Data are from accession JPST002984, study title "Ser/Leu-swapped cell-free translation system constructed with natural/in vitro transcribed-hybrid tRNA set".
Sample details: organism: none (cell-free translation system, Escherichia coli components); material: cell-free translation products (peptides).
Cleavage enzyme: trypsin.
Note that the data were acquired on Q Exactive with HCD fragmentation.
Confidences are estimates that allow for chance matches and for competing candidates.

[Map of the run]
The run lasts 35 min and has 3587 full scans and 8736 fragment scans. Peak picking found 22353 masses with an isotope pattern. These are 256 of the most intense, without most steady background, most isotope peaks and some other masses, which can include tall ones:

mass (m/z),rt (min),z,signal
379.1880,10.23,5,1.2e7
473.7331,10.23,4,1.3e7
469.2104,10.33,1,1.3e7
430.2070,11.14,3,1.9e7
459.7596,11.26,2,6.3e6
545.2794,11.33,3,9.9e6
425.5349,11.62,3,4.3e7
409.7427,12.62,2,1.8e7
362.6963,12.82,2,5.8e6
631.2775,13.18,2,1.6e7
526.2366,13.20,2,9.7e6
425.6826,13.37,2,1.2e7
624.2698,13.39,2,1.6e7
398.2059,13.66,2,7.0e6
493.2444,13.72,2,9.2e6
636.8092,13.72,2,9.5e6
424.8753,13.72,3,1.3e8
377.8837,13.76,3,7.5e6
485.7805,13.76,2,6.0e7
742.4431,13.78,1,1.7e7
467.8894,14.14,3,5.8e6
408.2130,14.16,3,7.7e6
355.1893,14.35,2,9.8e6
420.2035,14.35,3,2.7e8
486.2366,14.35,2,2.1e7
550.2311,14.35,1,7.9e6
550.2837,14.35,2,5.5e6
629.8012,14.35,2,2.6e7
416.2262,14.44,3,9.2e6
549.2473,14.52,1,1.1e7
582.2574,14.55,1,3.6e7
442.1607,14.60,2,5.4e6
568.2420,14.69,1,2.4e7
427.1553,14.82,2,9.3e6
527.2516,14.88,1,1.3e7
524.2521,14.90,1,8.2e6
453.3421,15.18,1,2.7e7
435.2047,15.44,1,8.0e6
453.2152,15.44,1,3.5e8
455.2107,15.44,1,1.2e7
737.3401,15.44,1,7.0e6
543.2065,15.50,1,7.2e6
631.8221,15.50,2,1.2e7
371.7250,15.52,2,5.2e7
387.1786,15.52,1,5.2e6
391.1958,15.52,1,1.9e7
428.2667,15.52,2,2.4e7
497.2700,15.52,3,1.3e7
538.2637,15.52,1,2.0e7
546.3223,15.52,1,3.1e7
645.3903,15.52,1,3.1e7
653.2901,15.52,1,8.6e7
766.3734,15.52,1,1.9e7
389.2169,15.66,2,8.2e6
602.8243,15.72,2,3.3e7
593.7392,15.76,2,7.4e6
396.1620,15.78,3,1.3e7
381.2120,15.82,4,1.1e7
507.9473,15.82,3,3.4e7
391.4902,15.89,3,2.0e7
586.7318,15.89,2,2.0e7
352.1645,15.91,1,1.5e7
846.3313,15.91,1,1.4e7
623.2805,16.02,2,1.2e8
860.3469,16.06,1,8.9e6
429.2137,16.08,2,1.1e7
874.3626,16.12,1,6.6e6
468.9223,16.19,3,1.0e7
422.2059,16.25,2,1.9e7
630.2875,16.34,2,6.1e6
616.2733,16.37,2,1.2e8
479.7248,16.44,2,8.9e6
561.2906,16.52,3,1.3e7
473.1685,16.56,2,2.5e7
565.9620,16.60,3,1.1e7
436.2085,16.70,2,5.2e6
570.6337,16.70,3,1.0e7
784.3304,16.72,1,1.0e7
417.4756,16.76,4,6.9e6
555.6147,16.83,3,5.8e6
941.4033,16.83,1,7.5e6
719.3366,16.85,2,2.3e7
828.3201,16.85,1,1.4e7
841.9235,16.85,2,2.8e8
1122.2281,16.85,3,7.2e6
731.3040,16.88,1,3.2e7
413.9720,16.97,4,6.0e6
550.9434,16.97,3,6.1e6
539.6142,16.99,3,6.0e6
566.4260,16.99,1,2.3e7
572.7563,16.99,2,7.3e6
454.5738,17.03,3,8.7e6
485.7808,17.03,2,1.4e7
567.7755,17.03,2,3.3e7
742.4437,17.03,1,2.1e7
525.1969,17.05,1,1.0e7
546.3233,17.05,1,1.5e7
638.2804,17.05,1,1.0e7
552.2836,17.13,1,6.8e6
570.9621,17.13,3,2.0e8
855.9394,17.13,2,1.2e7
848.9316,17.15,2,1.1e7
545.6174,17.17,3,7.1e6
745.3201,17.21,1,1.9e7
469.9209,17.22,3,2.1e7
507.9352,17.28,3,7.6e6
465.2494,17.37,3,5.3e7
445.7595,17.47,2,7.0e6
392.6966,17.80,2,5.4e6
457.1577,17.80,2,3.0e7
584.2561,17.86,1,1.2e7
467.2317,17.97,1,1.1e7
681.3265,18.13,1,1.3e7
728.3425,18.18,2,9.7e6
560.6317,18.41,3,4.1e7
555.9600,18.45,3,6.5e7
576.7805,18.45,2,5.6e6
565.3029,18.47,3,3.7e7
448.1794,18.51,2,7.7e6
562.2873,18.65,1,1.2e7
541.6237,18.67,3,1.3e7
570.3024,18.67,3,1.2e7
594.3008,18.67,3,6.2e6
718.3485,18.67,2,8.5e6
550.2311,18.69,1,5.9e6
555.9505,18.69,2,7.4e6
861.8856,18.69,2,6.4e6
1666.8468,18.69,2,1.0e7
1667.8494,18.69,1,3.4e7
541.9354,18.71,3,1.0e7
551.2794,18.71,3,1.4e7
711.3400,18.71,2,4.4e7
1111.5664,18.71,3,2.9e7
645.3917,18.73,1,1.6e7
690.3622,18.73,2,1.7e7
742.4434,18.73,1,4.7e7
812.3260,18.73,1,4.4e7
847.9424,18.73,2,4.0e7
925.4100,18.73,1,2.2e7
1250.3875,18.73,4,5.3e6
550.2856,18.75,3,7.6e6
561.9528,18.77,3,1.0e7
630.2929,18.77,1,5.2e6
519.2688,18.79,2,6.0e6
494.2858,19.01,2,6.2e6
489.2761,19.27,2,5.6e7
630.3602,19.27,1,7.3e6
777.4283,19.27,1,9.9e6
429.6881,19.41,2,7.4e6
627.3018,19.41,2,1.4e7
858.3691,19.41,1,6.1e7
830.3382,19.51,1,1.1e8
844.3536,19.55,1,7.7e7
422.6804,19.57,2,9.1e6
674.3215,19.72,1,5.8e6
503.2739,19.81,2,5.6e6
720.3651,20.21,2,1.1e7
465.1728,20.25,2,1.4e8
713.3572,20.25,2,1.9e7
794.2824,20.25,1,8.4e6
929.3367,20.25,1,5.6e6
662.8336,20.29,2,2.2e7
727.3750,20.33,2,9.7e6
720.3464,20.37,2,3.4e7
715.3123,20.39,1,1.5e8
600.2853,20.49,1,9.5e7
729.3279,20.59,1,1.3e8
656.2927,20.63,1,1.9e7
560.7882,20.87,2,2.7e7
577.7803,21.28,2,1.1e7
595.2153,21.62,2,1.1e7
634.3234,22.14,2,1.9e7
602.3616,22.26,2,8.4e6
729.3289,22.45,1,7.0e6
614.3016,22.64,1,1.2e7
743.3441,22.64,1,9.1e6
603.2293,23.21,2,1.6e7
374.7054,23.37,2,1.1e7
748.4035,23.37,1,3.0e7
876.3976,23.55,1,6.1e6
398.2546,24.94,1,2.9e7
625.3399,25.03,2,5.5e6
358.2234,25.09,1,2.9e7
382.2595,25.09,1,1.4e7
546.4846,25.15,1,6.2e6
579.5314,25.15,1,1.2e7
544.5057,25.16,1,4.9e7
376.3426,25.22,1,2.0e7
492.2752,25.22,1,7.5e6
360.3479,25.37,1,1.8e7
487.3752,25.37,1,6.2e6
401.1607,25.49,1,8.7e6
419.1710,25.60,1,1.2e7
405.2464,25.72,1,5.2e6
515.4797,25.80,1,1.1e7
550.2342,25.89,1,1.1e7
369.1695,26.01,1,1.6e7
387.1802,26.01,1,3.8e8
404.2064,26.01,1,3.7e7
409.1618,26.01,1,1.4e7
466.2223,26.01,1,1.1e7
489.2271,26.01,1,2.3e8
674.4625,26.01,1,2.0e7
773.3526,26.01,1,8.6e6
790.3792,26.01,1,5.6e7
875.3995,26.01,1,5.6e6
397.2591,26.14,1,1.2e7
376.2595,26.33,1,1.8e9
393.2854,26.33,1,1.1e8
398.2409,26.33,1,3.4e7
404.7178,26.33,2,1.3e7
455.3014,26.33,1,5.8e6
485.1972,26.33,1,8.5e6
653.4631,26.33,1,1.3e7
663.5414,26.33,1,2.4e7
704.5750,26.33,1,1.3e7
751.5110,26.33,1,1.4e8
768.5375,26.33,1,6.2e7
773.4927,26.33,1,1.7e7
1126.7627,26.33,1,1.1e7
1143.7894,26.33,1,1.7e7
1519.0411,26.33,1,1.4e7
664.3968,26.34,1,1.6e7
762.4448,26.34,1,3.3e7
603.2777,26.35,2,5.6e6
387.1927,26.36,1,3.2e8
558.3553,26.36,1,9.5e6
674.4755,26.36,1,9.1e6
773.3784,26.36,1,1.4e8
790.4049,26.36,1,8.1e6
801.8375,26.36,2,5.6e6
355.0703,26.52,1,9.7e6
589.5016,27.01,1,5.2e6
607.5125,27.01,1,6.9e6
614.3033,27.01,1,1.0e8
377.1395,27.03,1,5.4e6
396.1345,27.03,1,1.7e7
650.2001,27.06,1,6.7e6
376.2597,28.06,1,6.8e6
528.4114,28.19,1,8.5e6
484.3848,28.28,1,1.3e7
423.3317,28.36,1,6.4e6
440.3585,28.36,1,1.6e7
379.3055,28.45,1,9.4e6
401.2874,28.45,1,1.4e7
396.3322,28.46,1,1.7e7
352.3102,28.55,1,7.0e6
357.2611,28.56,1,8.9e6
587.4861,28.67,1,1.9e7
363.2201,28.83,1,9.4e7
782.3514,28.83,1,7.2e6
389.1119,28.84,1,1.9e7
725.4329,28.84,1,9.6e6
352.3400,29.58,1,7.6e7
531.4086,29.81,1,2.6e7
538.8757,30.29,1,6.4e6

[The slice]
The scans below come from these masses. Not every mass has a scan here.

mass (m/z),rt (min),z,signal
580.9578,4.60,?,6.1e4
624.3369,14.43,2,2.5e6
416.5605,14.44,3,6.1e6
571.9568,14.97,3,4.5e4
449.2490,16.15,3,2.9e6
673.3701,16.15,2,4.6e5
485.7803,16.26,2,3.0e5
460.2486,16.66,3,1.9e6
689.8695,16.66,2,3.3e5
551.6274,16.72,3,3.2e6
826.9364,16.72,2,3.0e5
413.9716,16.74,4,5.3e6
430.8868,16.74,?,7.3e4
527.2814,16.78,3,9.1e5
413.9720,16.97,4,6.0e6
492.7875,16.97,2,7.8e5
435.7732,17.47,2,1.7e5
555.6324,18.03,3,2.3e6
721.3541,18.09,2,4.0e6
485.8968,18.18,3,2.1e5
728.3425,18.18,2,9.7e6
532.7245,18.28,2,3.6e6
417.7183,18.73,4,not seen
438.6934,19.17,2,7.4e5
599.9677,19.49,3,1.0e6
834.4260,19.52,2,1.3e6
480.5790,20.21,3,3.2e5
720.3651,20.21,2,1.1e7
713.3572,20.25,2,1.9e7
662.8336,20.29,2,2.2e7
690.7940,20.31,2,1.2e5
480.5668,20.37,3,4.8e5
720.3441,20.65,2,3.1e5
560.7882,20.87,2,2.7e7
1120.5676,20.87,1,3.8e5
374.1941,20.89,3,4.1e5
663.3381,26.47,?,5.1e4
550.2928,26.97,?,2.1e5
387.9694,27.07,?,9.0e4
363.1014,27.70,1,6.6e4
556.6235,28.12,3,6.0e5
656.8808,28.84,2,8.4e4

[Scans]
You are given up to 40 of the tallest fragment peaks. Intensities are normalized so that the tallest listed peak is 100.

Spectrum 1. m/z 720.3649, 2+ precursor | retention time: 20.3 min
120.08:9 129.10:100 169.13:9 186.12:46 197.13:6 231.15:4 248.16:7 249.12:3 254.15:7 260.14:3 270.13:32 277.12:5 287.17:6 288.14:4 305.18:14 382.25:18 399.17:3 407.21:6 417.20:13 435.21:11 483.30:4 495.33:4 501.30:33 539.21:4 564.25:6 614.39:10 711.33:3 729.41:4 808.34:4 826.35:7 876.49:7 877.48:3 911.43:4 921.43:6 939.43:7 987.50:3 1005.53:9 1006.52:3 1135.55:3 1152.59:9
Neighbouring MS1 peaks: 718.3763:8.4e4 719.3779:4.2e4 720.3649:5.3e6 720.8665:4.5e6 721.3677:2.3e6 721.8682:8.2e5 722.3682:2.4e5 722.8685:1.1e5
Peak identities: none
Proposed peptides: unidentified

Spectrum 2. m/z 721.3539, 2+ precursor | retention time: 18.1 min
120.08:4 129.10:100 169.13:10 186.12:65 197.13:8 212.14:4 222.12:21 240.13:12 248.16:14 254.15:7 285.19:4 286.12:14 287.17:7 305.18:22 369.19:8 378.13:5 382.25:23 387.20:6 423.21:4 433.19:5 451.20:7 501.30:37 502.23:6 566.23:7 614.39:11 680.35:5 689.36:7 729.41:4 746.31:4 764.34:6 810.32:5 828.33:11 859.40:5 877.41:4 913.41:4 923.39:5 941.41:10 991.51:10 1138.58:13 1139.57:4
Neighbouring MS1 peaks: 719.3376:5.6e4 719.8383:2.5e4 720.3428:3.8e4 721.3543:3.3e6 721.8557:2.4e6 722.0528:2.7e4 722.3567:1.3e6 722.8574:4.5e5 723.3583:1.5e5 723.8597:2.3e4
Peak identities:
y6: 614.39
y7: 729.41
y9: 991.51
y10: 1138.58
b3: 451.20
b4: 566.23
b6: 828.33
y1-H2O: 129.10
y2-H2O: 186.12
y3-H2O: 285.19
y4-H2O: 382.25
b2-CH4SO: 240.13
b2-H2O: 286.12
b3-CH4SO: 387.20
b3-H2O: 433.19
b4-CH4SO: 502.23
b6-H2O: 810.32
a3: 423.21
parent-CH4SO(2+): 689.36
immonium F: 120.08
Proposed peptides:
1. [+27.9949]-M[+15.9949]KFDFDTLPVGK | 35%
2. [+27.9949]-M[+15.9949]KFDFDLTPVGK | 5%
Two adjacent residues could be the other way round.

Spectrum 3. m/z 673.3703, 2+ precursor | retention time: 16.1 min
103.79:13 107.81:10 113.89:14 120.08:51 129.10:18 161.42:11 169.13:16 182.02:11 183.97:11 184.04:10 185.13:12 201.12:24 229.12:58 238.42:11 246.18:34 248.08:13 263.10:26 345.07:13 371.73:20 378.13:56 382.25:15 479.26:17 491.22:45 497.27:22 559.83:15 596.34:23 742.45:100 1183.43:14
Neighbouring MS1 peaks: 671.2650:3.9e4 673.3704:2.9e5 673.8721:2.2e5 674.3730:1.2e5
Peak identities:
y2: 246.18
y7: 742.45
y7(2+): 371.73
b2: 263.10
b4: 491.22
y1-H2O: 129.10
int(DL-CO): 201.12
int(DL): 229.12
int(PVGK): 382.25
int(PVGKD): 497.27
int(PVGKDV): 596.34
immonium F: 120.08
Proposed peptides:
1. FDLDLPVGKDVK | 75%

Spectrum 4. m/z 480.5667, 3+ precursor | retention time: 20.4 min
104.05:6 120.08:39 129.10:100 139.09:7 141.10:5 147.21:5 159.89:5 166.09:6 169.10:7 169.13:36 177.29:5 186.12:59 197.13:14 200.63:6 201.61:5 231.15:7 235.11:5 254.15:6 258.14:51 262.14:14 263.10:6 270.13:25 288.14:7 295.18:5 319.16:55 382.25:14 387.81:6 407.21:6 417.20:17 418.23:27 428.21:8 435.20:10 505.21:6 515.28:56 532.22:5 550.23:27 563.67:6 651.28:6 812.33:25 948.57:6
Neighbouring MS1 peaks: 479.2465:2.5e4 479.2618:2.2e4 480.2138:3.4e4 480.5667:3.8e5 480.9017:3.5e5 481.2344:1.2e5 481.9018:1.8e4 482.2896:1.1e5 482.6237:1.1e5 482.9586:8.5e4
Peak identities:
y2: 262.14
y3: 319.16
y4: 418.23
y5: 515.28
y5(2+): 258.14
b2: 288.14
b3: 435.20
b4: 550.23
b6: 812.33
b2-H2O: 270.13
b3-H2O: 417.20
b4-H2O: 532.22
a3: 407.21
int(PV-CO): 169.13
int(GK): 186.12
int(PV): 197.13
int(FD-CO): 235.11
int(PVG): 254.15
int(FD): 263.10
int(PVGK): 382.25
immonium M: 104.05
immonium F: 120.08
Proposed peptides:
1. [+27.9949]-MKFDFDLPVGKD | 80%

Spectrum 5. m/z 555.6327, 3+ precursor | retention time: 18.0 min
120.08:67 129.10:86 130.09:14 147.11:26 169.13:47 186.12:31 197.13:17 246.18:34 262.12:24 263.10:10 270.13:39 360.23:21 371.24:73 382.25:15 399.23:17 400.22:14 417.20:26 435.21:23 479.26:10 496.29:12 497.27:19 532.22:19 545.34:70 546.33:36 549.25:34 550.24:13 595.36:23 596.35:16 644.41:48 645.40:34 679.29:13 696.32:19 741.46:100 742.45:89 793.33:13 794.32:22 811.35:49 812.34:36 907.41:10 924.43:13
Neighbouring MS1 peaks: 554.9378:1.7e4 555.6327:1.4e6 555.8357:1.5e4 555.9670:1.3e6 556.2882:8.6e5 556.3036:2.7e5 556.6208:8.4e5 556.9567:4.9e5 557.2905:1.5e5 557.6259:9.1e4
Peak identities:
y1: 147.11
y2: 246.18
b2: 263.10
y1-H2O: 129.10
y1-NH3: 130.09
y7-NH3(2+): 400.22
immonium F: 120.08
Proposed peptides:
1. FDFDPLISISPWVK as its M+1 isotope | 35%

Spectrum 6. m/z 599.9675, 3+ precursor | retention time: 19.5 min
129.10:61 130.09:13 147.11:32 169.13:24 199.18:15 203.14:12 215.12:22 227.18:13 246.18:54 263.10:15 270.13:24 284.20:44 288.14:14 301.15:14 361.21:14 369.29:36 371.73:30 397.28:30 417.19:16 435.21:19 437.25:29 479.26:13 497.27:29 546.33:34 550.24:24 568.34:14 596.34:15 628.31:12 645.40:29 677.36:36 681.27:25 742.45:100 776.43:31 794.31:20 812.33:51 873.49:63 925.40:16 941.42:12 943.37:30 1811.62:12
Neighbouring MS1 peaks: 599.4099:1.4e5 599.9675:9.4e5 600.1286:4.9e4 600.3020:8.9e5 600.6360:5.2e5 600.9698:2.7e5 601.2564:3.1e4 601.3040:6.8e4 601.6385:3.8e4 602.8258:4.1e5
Peak identities:
y1: 147.11
y2: 246.18
y3: 361.21
y5: 546.33
y6: 645.40
y7: 742.45
y7(2+): 371.73
b2: 288.14
b3: 435.21
b4: 550.24
b6: 812.33
b7: 943.37
y1-H2O: 129.10
y1-NH3: 130.09
b2-H2O: 270.13
b3-H2O: 417.19
b6-H2O: 794.31
int(FD): 263.10
int(GKD): 301.15
int(PVGKD): 497.27
int(PVGKDV): 596.34
Proposed peptides:
1. [+27.9949]-MKFDFDMLPVGKDVK | 80%

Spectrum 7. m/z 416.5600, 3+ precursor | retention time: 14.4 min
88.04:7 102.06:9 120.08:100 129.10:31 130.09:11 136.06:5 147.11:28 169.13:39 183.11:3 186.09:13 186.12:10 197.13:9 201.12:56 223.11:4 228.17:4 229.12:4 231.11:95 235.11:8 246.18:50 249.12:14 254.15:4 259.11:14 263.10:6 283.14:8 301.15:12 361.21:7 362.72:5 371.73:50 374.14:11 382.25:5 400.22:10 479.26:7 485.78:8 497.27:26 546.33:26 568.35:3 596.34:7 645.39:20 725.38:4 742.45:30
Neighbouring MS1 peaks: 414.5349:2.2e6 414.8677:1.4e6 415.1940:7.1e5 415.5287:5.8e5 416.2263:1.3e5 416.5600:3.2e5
Peak identities:
y1: 147.11
y2: 246.18
y3: 361.21
y5: 546.33
y6: 645.39
y7: 742.45
y7(2+): 371.73
b2: 263.10
y1-H2O: 129.10
y1-NH3: 130.09
y2-H2O: 228.17
y7-H2O(2+): 362.72
a1: 88.04
a2: 235.11
int(PV-CO): 169.13
int(GK): 186.12
int(PV): 197.13
int(PVG): 254.15
int(GKD): 301.15
int(KPVG): 382.25
int(VGKD): 400.22
int(PVGKD): 497.27
int(PVGKDV): 596.34
immonium F: 120.08
Proposed peptides:
1. DFDKPVGKDVK | 99%

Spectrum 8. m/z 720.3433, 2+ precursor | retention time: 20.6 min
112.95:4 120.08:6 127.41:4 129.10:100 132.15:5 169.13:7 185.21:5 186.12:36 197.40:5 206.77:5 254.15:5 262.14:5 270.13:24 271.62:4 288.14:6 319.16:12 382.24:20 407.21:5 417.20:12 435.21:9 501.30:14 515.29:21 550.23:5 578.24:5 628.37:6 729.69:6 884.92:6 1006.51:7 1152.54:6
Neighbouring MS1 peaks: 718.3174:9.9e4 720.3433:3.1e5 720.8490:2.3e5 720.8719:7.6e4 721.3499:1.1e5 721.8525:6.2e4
Peak identities:
y2: 262.14
y3: 319.16
y5: 515.29
y6: 628.37
b2: 288.14
b3: 435.21
b4: 550.23
b2-H2O: 270.13
b3-H2O: 417.20
a3: 407.21
int(PVG): 254.15
int(PVGK): 382.24
immonium F: 120.08
Proposed peptides:
1. [+27.9949]-MKFDFDLPVGKD | 85%

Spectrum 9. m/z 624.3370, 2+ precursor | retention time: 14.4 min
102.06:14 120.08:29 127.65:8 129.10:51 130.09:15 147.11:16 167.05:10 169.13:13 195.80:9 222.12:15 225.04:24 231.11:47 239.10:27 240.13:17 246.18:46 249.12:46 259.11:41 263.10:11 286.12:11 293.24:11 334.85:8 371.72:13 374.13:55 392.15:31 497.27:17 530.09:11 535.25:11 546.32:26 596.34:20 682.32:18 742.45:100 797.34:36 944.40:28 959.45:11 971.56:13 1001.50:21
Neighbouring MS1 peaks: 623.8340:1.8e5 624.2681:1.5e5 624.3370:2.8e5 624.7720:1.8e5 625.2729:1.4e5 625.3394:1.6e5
The same neutral mass as scan 7, at another charge and at about the same time. Recurring here: that scan's b2, y1, y2, y5, y7 and y7(2+).
Peak identities:
y1: 147.11
y2: 246.18
y5: 546.32
y7: 742.45
y7(2+): 371.72
b2: 263.10
y1-H2O: 129.10
y1-NH3: 130.09
int(PVGKD): 497.27
int(PVGKDV): 596.34
immonium F: 120.08
Proposed peptides:
1. DFDKPVGKDVK | 99%

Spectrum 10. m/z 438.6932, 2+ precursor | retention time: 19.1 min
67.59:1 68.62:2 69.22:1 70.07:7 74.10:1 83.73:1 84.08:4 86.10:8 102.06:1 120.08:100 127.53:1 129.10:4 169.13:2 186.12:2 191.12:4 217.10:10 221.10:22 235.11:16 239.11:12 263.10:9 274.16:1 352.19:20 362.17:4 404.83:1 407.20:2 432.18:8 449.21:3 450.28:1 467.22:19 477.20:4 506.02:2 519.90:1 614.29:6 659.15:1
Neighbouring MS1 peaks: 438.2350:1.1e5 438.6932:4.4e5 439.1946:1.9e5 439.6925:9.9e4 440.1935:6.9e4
Peak identities:
y2: 239.11
y3: 352.19
y4: 467.22
y5: 614.29
b2: 263.10
y2-H2O: 221.10
y4-H2O: 449.21
a2: 235.11
immonium L/I: 86.10
immonium F: 120.08
Proposed peptides:
1. FDFDLYG | 30%
2. FDFDLGY | 15%
3. FDFDFSV | 10%
4. FDFDFVS | 5%
The evidence is split between these peptides.

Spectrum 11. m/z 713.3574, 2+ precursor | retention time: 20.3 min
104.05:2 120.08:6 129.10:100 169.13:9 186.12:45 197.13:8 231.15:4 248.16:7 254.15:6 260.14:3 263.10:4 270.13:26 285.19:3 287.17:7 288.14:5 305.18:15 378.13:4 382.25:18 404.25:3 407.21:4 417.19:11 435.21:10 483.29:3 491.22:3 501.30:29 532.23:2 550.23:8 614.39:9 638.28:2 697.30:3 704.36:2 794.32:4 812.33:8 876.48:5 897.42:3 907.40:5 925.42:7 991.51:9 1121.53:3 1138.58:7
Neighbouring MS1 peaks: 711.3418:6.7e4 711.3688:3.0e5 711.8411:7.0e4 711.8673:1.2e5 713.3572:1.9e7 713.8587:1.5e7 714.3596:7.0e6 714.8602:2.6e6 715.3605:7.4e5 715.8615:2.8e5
Peak identities:
y5: 501.30
y6: 614.39
y8: 876.48
y9: 991.51
y10: 1138.58
b2: 288.14
b3: 435.21
b4: 550.23
b5: 697.30
b6: 812.33
b7: 925.42
y1-H2O: 129.10
y2-H2O: 186.12
y3-H2O: 285.19
y4-H2O: 382.25
y5-H2O: 483.29
b2-H2O: 270.13
b3-H2O: 417.19
b4-H2O: 532.23
b6-H2O: 794.32
b7-H2O: 907.40
a2: 260.14
a3: 407.21
a7: 897.42
parent-H2O(2+): 704.36
int(PV-CO): 169.13
int(PV): 197.13
int(PVG): 254.15
int(FD): 263.10
int(DFD): 378.13
int(DFDL): 491.22
immonium M: 104.05
immonium F: 120.08
Proposed peptides:
1. [+27.9949]-MKFDFDLTPVGK | 35%
2. [+27.9949]-MKFDFDTLPVGK | 5%
Two adjacent residues could be the other way round.

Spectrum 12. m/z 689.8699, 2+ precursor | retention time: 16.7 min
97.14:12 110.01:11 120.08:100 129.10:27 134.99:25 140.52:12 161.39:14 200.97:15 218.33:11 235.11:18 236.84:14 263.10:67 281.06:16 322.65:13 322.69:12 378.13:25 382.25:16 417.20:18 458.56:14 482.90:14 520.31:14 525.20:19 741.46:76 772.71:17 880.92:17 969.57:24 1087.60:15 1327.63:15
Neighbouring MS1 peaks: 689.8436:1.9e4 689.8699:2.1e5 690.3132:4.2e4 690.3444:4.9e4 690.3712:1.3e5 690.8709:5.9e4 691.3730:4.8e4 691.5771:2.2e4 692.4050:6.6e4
Peak identities:
y8: 969.57
b2: 263.10
b4: 525.20
y1-H2O: 129.10
a2: 235.11
int(DFD): 378.13
immonium F: 120.08
Proposed peptides:
1. FDFDVILPWVK | 65%

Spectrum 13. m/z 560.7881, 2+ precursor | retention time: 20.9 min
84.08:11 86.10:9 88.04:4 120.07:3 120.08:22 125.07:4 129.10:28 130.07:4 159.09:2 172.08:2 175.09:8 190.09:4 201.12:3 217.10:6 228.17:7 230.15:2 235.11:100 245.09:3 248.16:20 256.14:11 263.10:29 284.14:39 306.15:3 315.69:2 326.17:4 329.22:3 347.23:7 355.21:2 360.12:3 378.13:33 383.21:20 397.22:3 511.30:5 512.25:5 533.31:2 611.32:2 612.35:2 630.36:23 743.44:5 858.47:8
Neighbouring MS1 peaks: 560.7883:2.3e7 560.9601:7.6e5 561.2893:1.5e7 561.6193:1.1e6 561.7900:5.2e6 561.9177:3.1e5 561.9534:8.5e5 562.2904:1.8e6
Peak identities:
y1: 120.07
y2: 248.16
y3: 347.23
y4: 533.31
y5: 630.36
y5(2+): 315.69
y6: 743.44
y7: 858.47
b2: 263.10
b3: 378.13
y2-H2O: 230.15
y3-H2O: 329.22
y5-H2O: 612.35
b2-H2O: 245.09
b3-H2O: 360.12
a1: 88.04
a2: 235.11
int(VK): 228.17
int(PW-CO): 256.14
int(PW): 284.14
int(DLP): 326.17
int(PWV): 383.21
int(LPW): 397.22
int(PWVK): 511.30
int(DLPW): 512.25
immonium K-NH3: 84.08
immonium L/I: 86.10
immonium F: 120.08
immonium W: 159.09
Proposed peptides:
1. DFDLPWVKT | 99%

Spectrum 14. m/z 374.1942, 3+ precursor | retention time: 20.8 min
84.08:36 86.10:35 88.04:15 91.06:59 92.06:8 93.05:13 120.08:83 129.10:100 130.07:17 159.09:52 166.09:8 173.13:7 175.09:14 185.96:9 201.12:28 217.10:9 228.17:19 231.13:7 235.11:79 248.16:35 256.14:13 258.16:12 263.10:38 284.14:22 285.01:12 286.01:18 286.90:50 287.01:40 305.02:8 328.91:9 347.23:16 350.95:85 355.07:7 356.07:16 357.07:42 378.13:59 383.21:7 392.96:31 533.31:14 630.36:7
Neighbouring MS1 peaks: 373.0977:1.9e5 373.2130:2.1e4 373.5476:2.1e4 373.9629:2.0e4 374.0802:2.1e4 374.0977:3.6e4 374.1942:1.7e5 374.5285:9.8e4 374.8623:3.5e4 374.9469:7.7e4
The same neutral mass as scan 13, at another charge and at about the same time. Recurring here: that scan's b2, b3, y2, y3, y4 and y5.
Peak identities:
y2: 248.16
y3: 347.23
y4: 533.31
y5: 630.36
b2: 263.10
b3: 378.13
y2-NH3: 231.13
a1: 88.04
a2: 235.11
int(PWV): 383.21
immonium K-NH3: 84.08
immonium L/I: 86.10
immonium F: 120.08
immonium W: 159.09
Proposed peptides:
1. DFDLPWVKT | 99%

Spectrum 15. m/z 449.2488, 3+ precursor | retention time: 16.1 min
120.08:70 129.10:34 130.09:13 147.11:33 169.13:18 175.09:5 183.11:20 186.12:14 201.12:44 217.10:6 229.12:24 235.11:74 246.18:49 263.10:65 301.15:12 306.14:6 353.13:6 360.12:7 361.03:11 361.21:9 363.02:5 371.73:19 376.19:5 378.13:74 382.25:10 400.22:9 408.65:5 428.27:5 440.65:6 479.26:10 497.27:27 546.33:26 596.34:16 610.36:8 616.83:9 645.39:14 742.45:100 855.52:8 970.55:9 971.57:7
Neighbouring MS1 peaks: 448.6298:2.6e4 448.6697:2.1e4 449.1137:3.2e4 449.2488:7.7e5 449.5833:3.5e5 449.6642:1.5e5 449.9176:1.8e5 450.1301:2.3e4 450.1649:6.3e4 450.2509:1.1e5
Peak identities:
y1: 147.11
y2: 246.18
y3: 361.21
y5: 546.33
y6: 645.39
y7: 742.45
y7(2+): 371.73
y8(2+): 428.27
y9: 970.55
b2: 263.10
b3: 376.19
y1-H2O: 129.10
y1-NH3: 130.09
a2: 235.11
int(GK): 186.12
int(DL-CO): 201.12
int(DL): 229.12
int(GKD): 301.15
int(PVGK): 382.25
int(VGKD): 400.22
int(PVGKD): 497.27
int(PVGKDV): 596.34
immonium F: 120.08
Proposed peptides:
1. FDLDLPVGKDVK | 99%

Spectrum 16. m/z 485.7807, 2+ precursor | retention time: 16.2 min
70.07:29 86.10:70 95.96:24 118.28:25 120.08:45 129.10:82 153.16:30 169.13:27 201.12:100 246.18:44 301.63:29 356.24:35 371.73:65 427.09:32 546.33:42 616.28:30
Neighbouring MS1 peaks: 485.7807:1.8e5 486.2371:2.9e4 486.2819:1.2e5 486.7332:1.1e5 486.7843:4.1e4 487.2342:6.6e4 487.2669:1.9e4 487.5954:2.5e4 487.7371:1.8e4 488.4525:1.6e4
Against scan 15, the neutral mass is about 375.18 Da lighter. Shared peaks include that scan's y2, y5 and y7(2+).
Peak identities:
y2: 246.18
y5: 546.33
y7(2+): 371.73
y1-H2O: 129.10
a2: 201.12
immonium P: 70.07
immonium L/I: 86.10
Proposed peptides:
1. DLPVGKDVK | 70%

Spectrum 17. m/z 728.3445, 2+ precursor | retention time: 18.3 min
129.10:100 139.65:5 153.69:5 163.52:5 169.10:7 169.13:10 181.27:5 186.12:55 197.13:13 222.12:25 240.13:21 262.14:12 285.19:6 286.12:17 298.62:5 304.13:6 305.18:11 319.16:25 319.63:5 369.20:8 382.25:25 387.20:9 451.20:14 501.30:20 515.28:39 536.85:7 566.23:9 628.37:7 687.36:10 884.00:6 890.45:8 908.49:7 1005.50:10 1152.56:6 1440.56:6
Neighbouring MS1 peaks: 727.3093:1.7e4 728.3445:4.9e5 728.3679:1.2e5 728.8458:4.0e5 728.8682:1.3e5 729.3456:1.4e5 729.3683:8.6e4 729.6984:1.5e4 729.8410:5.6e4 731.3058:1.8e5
Compared with scan 8, this peptide measures about 16.00 Da heavier. Shared peaks include scan 8's y2, y3, y5 and y6. Shifted by that mass: scan 8's b2 to 304.13, b3 to 451.20, b4 to 566.23.
Peak identities:
y2: 262.14
y3: 319.16
y5: 515.28
y6: 628.37
y9: 1005.50
y10: 1152.56
b2: 304.13
b3: 451.20
b4: 566.23
b2-CH4SO: 240.13
b2-H2O: 286.12
b3-CH4SO: 387.20
int(VGK): 285.19
int(PVGK): 382.25
Proposed peptides:
1. [+27.9949]-M[+15.9949]KFDFDLPVGKD | 90%

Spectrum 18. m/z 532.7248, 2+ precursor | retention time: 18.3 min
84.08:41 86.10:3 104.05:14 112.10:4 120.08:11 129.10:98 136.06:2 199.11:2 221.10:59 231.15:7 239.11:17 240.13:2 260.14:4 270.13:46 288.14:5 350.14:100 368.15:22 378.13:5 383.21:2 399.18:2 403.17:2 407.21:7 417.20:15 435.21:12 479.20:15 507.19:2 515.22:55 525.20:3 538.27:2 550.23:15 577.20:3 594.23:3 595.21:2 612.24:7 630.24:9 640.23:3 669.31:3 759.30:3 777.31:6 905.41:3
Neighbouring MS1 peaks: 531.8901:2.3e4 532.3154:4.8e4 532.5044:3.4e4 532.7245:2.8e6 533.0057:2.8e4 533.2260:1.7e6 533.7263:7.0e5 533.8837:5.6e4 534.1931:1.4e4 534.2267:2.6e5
Peak identities:
b2: 260.14
b3: 407.21
b5: 669.31
y3-H2O: 378.13
y4-H2O: 525.20
y5-H2O: 640.23
immonium K-NH3: 84.08
immonium M: 104.05
immonium F: 120.08
Proposed peptides:
1. MKFDFDDF | 40%

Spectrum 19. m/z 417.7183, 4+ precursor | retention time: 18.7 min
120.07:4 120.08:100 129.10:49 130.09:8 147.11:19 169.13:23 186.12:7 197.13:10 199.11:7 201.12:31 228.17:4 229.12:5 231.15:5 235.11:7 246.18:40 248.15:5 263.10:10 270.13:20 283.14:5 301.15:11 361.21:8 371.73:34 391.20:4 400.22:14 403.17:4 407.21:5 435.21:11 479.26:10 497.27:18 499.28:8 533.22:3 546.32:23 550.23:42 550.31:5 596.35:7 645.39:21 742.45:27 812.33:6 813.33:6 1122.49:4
Peak identities:
y1: 147.11
y2: 246.18
y3: 361.21
y5: 546.32
y6: 645.39
y7: 742.45
y7(2+): 371.73
y7(3+): 248.15
b3: 391.20
y1-H2O: 129.10
y1-NH3: 130.09
y2-H2O: 228.17
y9-H2O(2+): 499.28
int(PV-CO): 169.13
int(GK): 186.12
int(PV): 197.13
int(FD-CO): 235.11
int(FD): 263.10
int(GKD): 301.15
int(VGKD): 400.22
int(PVGKD): 497.27
immonium F: 120.08
Proposed peptides:
1. KFDFDWSPVGKDVK | 90%

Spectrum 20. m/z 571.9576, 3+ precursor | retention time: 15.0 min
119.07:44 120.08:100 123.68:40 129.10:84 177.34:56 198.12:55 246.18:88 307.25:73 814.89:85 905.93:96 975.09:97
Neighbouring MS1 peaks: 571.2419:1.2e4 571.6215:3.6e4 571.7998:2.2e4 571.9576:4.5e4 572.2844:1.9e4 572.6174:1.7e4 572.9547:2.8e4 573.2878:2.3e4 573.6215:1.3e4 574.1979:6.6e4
Peak identities:
y2: 246.18
y1-H2O: 129.10
immonium F: 120.08
Proposed peptides:
1. KFDFDNDSPVGKDVK as its M+3 isotope | 45%

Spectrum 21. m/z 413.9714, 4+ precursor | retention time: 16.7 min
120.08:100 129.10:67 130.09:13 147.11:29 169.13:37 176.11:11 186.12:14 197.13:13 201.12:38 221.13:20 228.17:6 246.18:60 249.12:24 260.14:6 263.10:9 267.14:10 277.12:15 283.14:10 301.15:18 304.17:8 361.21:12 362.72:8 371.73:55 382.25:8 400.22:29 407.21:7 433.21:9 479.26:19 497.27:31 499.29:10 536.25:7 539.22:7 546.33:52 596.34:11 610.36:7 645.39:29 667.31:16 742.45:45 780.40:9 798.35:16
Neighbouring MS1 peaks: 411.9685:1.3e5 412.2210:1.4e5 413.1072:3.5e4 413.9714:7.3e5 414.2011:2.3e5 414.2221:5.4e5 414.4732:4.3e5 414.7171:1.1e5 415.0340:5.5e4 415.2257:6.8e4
Peak identities:
y1: 147.11
y2: 246.18
y3: 361.21
y5: 546.33
y6: 645.39
y7: 742.45
y7(2+): 371.73
b2: 263.10
y1-H2O: 129.10
y1-NH3: 130.09
y2-H2O: 228.17
y7-H2O(2+): 362.72
int(PV-CO): 169.13
int(GK): 186.12
int(PV): 197.13
int(GKD): 301.15
int(VGKD): 400.22
int(PVGKD): 497.27
int(PVGKDV): 596.34
immonium F: 120.08
Proposed peptides:
1. FDFDRDLPVGKDVK as its M+2 isotope | 99%

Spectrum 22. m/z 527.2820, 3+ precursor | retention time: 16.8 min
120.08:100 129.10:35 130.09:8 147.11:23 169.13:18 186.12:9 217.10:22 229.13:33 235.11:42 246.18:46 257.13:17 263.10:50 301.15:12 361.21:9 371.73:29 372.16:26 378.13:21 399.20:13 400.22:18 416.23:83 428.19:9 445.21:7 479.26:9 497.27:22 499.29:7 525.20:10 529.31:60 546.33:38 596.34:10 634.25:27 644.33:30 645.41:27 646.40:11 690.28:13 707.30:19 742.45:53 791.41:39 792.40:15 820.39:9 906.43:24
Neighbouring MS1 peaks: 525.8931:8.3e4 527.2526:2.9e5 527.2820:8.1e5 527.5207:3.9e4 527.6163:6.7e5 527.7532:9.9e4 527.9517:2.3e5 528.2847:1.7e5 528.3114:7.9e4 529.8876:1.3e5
Peak identities:
y1: 147.11
y2: 246.18
y3: 361.21
y5: 546.33
y7: 742.45
y7(2+): 371.73
y1-H2O: 129.10
y1-NH3: 130.09
int(GKD): 301.15
int(DFD): 378.13
int(VGKD): 400.22
int(PVGKD): 497.27
int(FDFD): 525.20
int(PVGKDV): 596.34
immonium F: 120.08
Proposed peptides:
1. KFDFDPSPVGKDVK as its M+1 isotope | 80%

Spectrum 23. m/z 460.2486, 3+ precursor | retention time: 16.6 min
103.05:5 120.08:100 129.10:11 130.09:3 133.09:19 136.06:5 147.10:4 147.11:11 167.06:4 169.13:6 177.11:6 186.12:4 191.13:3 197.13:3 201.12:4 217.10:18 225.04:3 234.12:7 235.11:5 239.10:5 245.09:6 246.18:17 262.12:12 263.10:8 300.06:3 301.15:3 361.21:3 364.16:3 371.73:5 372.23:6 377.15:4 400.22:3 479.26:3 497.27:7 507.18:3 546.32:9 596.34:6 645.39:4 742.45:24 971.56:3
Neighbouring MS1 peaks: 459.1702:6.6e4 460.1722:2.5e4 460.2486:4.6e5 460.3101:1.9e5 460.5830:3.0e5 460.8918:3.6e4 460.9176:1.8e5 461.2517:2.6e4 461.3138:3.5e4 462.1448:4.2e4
Peak identities:
y1: 147.11
y2: 246.18
b2: 263.10
y1-H2O: 129.10
y1-NH3: 130.09
b2-H2O: 245.09
b4-H2O: 507.18
a2: 235.11
immonium F: 120.08
Proposed peptides:
1. FDFDVILPWVK | 40%

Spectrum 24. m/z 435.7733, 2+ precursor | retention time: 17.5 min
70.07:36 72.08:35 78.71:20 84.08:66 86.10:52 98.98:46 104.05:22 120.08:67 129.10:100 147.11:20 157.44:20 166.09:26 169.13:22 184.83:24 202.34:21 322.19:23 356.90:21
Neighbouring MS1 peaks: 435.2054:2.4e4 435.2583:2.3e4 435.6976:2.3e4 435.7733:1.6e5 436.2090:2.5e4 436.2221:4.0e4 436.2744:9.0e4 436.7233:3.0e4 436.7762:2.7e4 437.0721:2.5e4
Peak identities: none
Proposed peptides: unidentified

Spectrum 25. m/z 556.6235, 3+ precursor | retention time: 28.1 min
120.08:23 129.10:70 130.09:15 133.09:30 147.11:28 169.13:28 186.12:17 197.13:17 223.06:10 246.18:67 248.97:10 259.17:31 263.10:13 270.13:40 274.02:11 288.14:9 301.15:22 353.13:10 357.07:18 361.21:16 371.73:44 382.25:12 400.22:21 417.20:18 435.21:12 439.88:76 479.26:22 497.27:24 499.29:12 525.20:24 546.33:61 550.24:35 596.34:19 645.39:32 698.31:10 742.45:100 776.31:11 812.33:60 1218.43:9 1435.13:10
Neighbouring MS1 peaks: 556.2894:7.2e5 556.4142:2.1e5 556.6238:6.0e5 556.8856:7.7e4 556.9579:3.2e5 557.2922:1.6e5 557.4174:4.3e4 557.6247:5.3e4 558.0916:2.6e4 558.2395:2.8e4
Same neutral mass as scan 19, at another charge, but 9 min later. The peaks in common include that scan's y1, y2, y3, y5, y6, y7 and y7(2+).
Peak identities:
y1: 147.11
y2: 246.18
y3: 361.21
y5: 546.33
y6: 645.39
y7: 742.45
y7(2+): 371.73
y1-H2O: 129.10
y1-NH3: 130.09
int(GKD): 301.15
int(PVGK): 382.25
int(VGKD): 400.22
int(PVGKD): 497.27
int(FDFD): 525.20
int(PVGKDV): 596.34
immonium F: 120.08
Proposed peptides:
1. KFDFDWSPVGKDVK | 90%

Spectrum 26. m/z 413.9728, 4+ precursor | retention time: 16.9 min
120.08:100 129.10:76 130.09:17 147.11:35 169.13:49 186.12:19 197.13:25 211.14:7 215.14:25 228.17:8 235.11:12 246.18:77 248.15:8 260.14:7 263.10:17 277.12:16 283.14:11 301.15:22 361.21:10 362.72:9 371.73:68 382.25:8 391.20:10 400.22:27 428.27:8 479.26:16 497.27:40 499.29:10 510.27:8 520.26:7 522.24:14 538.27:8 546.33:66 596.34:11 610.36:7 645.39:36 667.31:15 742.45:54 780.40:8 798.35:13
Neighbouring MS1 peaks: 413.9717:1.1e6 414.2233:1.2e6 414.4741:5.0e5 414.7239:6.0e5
Peak identities:
y1: 147.11
y2: 246.18
y3: 361.21
y5: 546.33
y6: 645.39
y7: 742.45
y7(2+): 371.73
y7(3+): 248.15
y8(2+): 428.27
b2: 263.10
y1-H2O: 129.10
y1-NH3: 130.09
y2-H2O: 228.17
y7-H2O(2+): 362.72
a2: 235.11
int(PV-CO): 169.13
int(GK): 186.12
int(PV): 197.13
int(LP): 211.14
int(GKD): 301.15
int(VGKD): 400.22
int(PVGKD): 497.27
int(PVGKDV): 596.34
immonium F: 120.08
Proposed peptides:
1. FDFDRDLPVGKDVK as its M+2 isotope | 90%

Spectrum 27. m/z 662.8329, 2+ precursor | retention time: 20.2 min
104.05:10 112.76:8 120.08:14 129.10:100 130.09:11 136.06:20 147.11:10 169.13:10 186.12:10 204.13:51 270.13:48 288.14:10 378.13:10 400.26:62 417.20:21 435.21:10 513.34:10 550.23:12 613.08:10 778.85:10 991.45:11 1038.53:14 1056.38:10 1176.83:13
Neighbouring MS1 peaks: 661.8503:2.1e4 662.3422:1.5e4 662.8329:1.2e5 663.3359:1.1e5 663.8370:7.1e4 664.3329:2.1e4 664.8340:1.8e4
Against scan 8, the neutral mass is about 115.02 Da lighter. Shared peaks include scan 8's b2, b3 and b4. Moved by the same mass: that scan's y3 to 204.13 (y2 here), y5 to 400.26 (y4 here), y6 to 513.34 (y5 here).
Peak identities:
y1: 147.11
y2: 204.13
y4: 400.26
y5: 513.34
b2: 288.14
b3: 435.21
b4: 550.23
y1-H2O: 129.10
y1-NH3: 130.09
y2-H2O: 186.12
b2-H2O: 270.13
b3-H2O: 417.20
int(DFD): 378.13
immonium M: 104.05
immonium F: 120.08
Proposed peptides:
1. [+27.9949]-MKFDFDLPVGK | 90%

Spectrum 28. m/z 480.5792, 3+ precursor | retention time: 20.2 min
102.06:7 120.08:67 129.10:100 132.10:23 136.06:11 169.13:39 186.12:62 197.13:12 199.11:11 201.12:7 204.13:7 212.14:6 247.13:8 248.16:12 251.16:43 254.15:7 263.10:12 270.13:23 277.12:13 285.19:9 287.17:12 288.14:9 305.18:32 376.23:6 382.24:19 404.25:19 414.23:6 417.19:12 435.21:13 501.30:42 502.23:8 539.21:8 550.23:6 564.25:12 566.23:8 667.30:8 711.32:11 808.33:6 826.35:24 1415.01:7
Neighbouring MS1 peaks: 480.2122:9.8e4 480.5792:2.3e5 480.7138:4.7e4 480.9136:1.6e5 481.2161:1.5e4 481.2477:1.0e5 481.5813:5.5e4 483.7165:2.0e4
Peak identities:
y2: 204.13
b4: 564.25
b5: 711.32
b6: 826.35
y1-H2O: 129.10
y2-H2O: 186.12
y3-H2O: 285.19
y4-H2O: 382.24
b6-H2O: 808.33
immonium F: 120.08
Proposed peptides:
1. [+42.0106]-MKFDFDTLPVGK | 35%

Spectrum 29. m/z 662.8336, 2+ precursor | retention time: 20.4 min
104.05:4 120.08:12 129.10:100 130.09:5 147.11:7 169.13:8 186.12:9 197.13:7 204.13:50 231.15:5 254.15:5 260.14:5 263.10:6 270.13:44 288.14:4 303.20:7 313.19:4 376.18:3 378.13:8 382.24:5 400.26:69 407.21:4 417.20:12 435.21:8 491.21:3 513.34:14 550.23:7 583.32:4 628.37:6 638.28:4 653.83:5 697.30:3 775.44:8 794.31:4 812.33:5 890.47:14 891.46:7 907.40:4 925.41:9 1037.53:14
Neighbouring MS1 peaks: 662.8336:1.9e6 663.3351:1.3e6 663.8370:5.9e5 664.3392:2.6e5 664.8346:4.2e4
Same precursor as scan 27 and at about the same time. Recurring here: scan 27's b2, b3, b4, y1, y2, y4 and y5.
Peak identities:
y1: 147.11
y2: 204.13
y3: 303.20
y4: 400.26
y5: 513.34
y6: 628.37
y7: 775.44
y8: 890.47
y9: 1037.53
y10(2+): 583.32
b2: 288.14
b3: 435.21
b4: 550.23
b5: 697.30
b6: 812.33
b7: 925.41
y1-H2O: 129.10
y1-NH3: 130.09
y2-H2O: 186.12
y4-H2O: 382.24
b2-H2O: 270.13
b3-H2O: 417.20
b6-H2O: 794.31
b7-H2O: 907.40
a2: 260.14
a3: 407.21
parent-H2O(2+): 653.83
int(PV-CO): 169.13
int(PV): 197.13
int(PVG): 254.15
int(FD): 263.10
int(FDL): 376.18
int(DFD): 378.13
int(DFDL): 491.21
immonium M: 104.05
immonium F: 120.08
Proposed peptides:
1. [+27.9949]-MKFDFDLPVGK | 85%

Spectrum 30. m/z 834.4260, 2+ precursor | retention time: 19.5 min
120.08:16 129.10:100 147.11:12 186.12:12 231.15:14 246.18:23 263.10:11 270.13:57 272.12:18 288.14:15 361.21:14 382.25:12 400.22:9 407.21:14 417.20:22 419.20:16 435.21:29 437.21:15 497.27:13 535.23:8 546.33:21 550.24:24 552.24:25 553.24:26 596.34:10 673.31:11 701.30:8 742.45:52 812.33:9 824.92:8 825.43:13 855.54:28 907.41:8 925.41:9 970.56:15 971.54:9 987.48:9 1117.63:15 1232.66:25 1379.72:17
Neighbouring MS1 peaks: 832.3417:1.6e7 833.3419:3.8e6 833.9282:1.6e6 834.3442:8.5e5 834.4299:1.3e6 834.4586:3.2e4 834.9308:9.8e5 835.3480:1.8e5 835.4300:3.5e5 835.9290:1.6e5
Peak identities:
y1: 147.11
y2: 246.18
b2: 288.14
b3: 435.21
b4: 550.24
b6: 812.33
y1-H2O: 129.10
b2-H2O: 270.13
b3-H2O: 417.20
a3: 407.21
parent-H2O(2+): 825.43
immonium F: 120.08
Proposed peptides:
1. [+27.9949]-MKFDFDTILPWVK | 45%
2. KFDFDWSPVGKDVK | 40%
The evidence is split between these peptides.

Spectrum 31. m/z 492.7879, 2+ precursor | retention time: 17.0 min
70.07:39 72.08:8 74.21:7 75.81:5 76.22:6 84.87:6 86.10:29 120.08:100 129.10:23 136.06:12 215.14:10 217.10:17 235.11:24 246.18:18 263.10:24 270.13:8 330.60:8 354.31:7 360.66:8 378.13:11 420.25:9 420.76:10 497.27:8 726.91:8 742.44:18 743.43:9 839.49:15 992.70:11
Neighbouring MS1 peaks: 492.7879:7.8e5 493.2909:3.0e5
Peak identities:
y2: 246.18
y7: 742.44
y1-H2O: 129.10
a2: 215.14
int(PVGKD): 497.27
immonium P: 70.07
immonium V: 72.08
immonium L/I: 86.10
Proposed peptides:
1. ELPVGKDVK | 55%

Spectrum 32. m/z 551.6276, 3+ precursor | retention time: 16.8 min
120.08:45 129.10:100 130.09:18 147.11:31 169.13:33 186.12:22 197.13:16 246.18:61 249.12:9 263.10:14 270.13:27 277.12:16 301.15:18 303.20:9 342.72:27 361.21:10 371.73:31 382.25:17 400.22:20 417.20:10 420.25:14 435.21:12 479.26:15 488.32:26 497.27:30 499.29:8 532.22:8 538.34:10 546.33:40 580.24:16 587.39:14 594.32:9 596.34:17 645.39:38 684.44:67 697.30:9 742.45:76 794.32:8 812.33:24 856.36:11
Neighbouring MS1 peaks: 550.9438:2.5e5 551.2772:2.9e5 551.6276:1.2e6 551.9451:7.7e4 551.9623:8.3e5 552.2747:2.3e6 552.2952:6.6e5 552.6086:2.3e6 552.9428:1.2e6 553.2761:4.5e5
Peak identities:
y1: 147.11
y2: 246.18
y3: 361.21
y5: 546.33
y6: 645.39
y7: 742.45
y7(2+): 371.73
b2: 263.10
y1-H2O: 129.10
y1-NH3: 130.09
int(GKD): 301.15
int(PVGK): 382.25
int(VGKD): 400.22
int(PVGKD): 497.27
int(PVGKDV): 596.34
immonium F: 120.08
Proposed peptides:
1. FDFDRDLPVGKDVK as its M+2 isotope | 90%

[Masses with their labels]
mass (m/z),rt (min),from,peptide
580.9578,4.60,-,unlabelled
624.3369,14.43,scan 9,DFDKPVGKDVK
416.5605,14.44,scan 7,DFDKPVGKDVK
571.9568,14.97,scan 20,KFDFDNDSPVGKDVK as its M+3 isotope (only a guess)
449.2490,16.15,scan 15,FDLDLPVGKDVK
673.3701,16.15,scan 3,FDLDLPVGKDVK (uncertain)
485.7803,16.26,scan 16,DLPVGKDVK (uncertain)
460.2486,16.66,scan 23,FDFDVILPWVK (only a guess)
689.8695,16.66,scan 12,FDFDVILPWVK (uncertain)
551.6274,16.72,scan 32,FDFDRDLPVGKDVK as its M+2 isotope
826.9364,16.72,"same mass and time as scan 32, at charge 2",FDFDRDLPVGKDVK as its M+2 isotope
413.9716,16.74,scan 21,FDFDRDLPVGKDVK as its M+2 isotope
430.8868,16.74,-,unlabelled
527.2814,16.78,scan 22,KFDFDPSPVGKDVK as its M+1 isotope (uncertain)
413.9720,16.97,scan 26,FDFDRDLPVGKDVK as its M+2 isotope
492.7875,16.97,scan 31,ELPVGKDVK (uncertain)
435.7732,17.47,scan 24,unlabelled
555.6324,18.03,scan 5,FDFDPLISISPWVK as its M+1 isotope (only a guess)
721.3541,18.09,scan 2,[+27.9949]-M[+15.9949]KFDFDTLPVGK (only a guess)
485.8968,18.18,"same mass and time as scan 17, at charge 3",[+27.9949]-M[+15.9949]KFDFDLPVGKD
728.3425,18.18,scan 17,[+27.9949]-M[+15.9949]KFDFDLPVGKD
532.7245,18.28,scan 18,MKFDFDDF (only a guess)
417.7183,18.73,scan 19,KFDFDWSPVGKDVK
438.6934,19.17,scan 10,FDFDLYG (only a guess)
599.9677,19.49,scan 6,[+27.9949]-MKFDFDMLPVGKDVK (uncertain)
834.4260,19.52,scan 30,[+27.9949]-MKFDFDTILPWVK (only a guess)
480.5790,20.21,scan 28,[+42.0106]-MKFDFDTLPVGK (only a guess)
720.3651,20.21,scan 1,unlabelled
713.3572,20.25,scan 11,[+27.9949]-MKFDFDLTPVGK (only a guess)
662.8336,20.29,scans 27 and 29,[+27.9949]-MKFDFDLPVGK
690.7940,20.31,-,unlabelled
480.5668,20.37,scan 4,[+27.9949]-MKFDFDLPVGKD (uncertain)
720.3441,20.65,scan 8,[+27.9949]-MKFDFDLPVGKD
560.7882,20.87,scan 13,DFDLPWVKT
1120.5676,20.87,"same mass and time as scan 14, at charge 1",DFDLPWVKT
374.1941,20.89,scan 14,DFDLPWVKT
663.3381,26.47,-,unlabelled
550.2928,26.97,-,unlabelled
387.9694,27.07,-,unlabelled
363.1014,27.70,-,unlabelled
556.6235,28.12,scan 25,KFDFDWSPVGKDVK
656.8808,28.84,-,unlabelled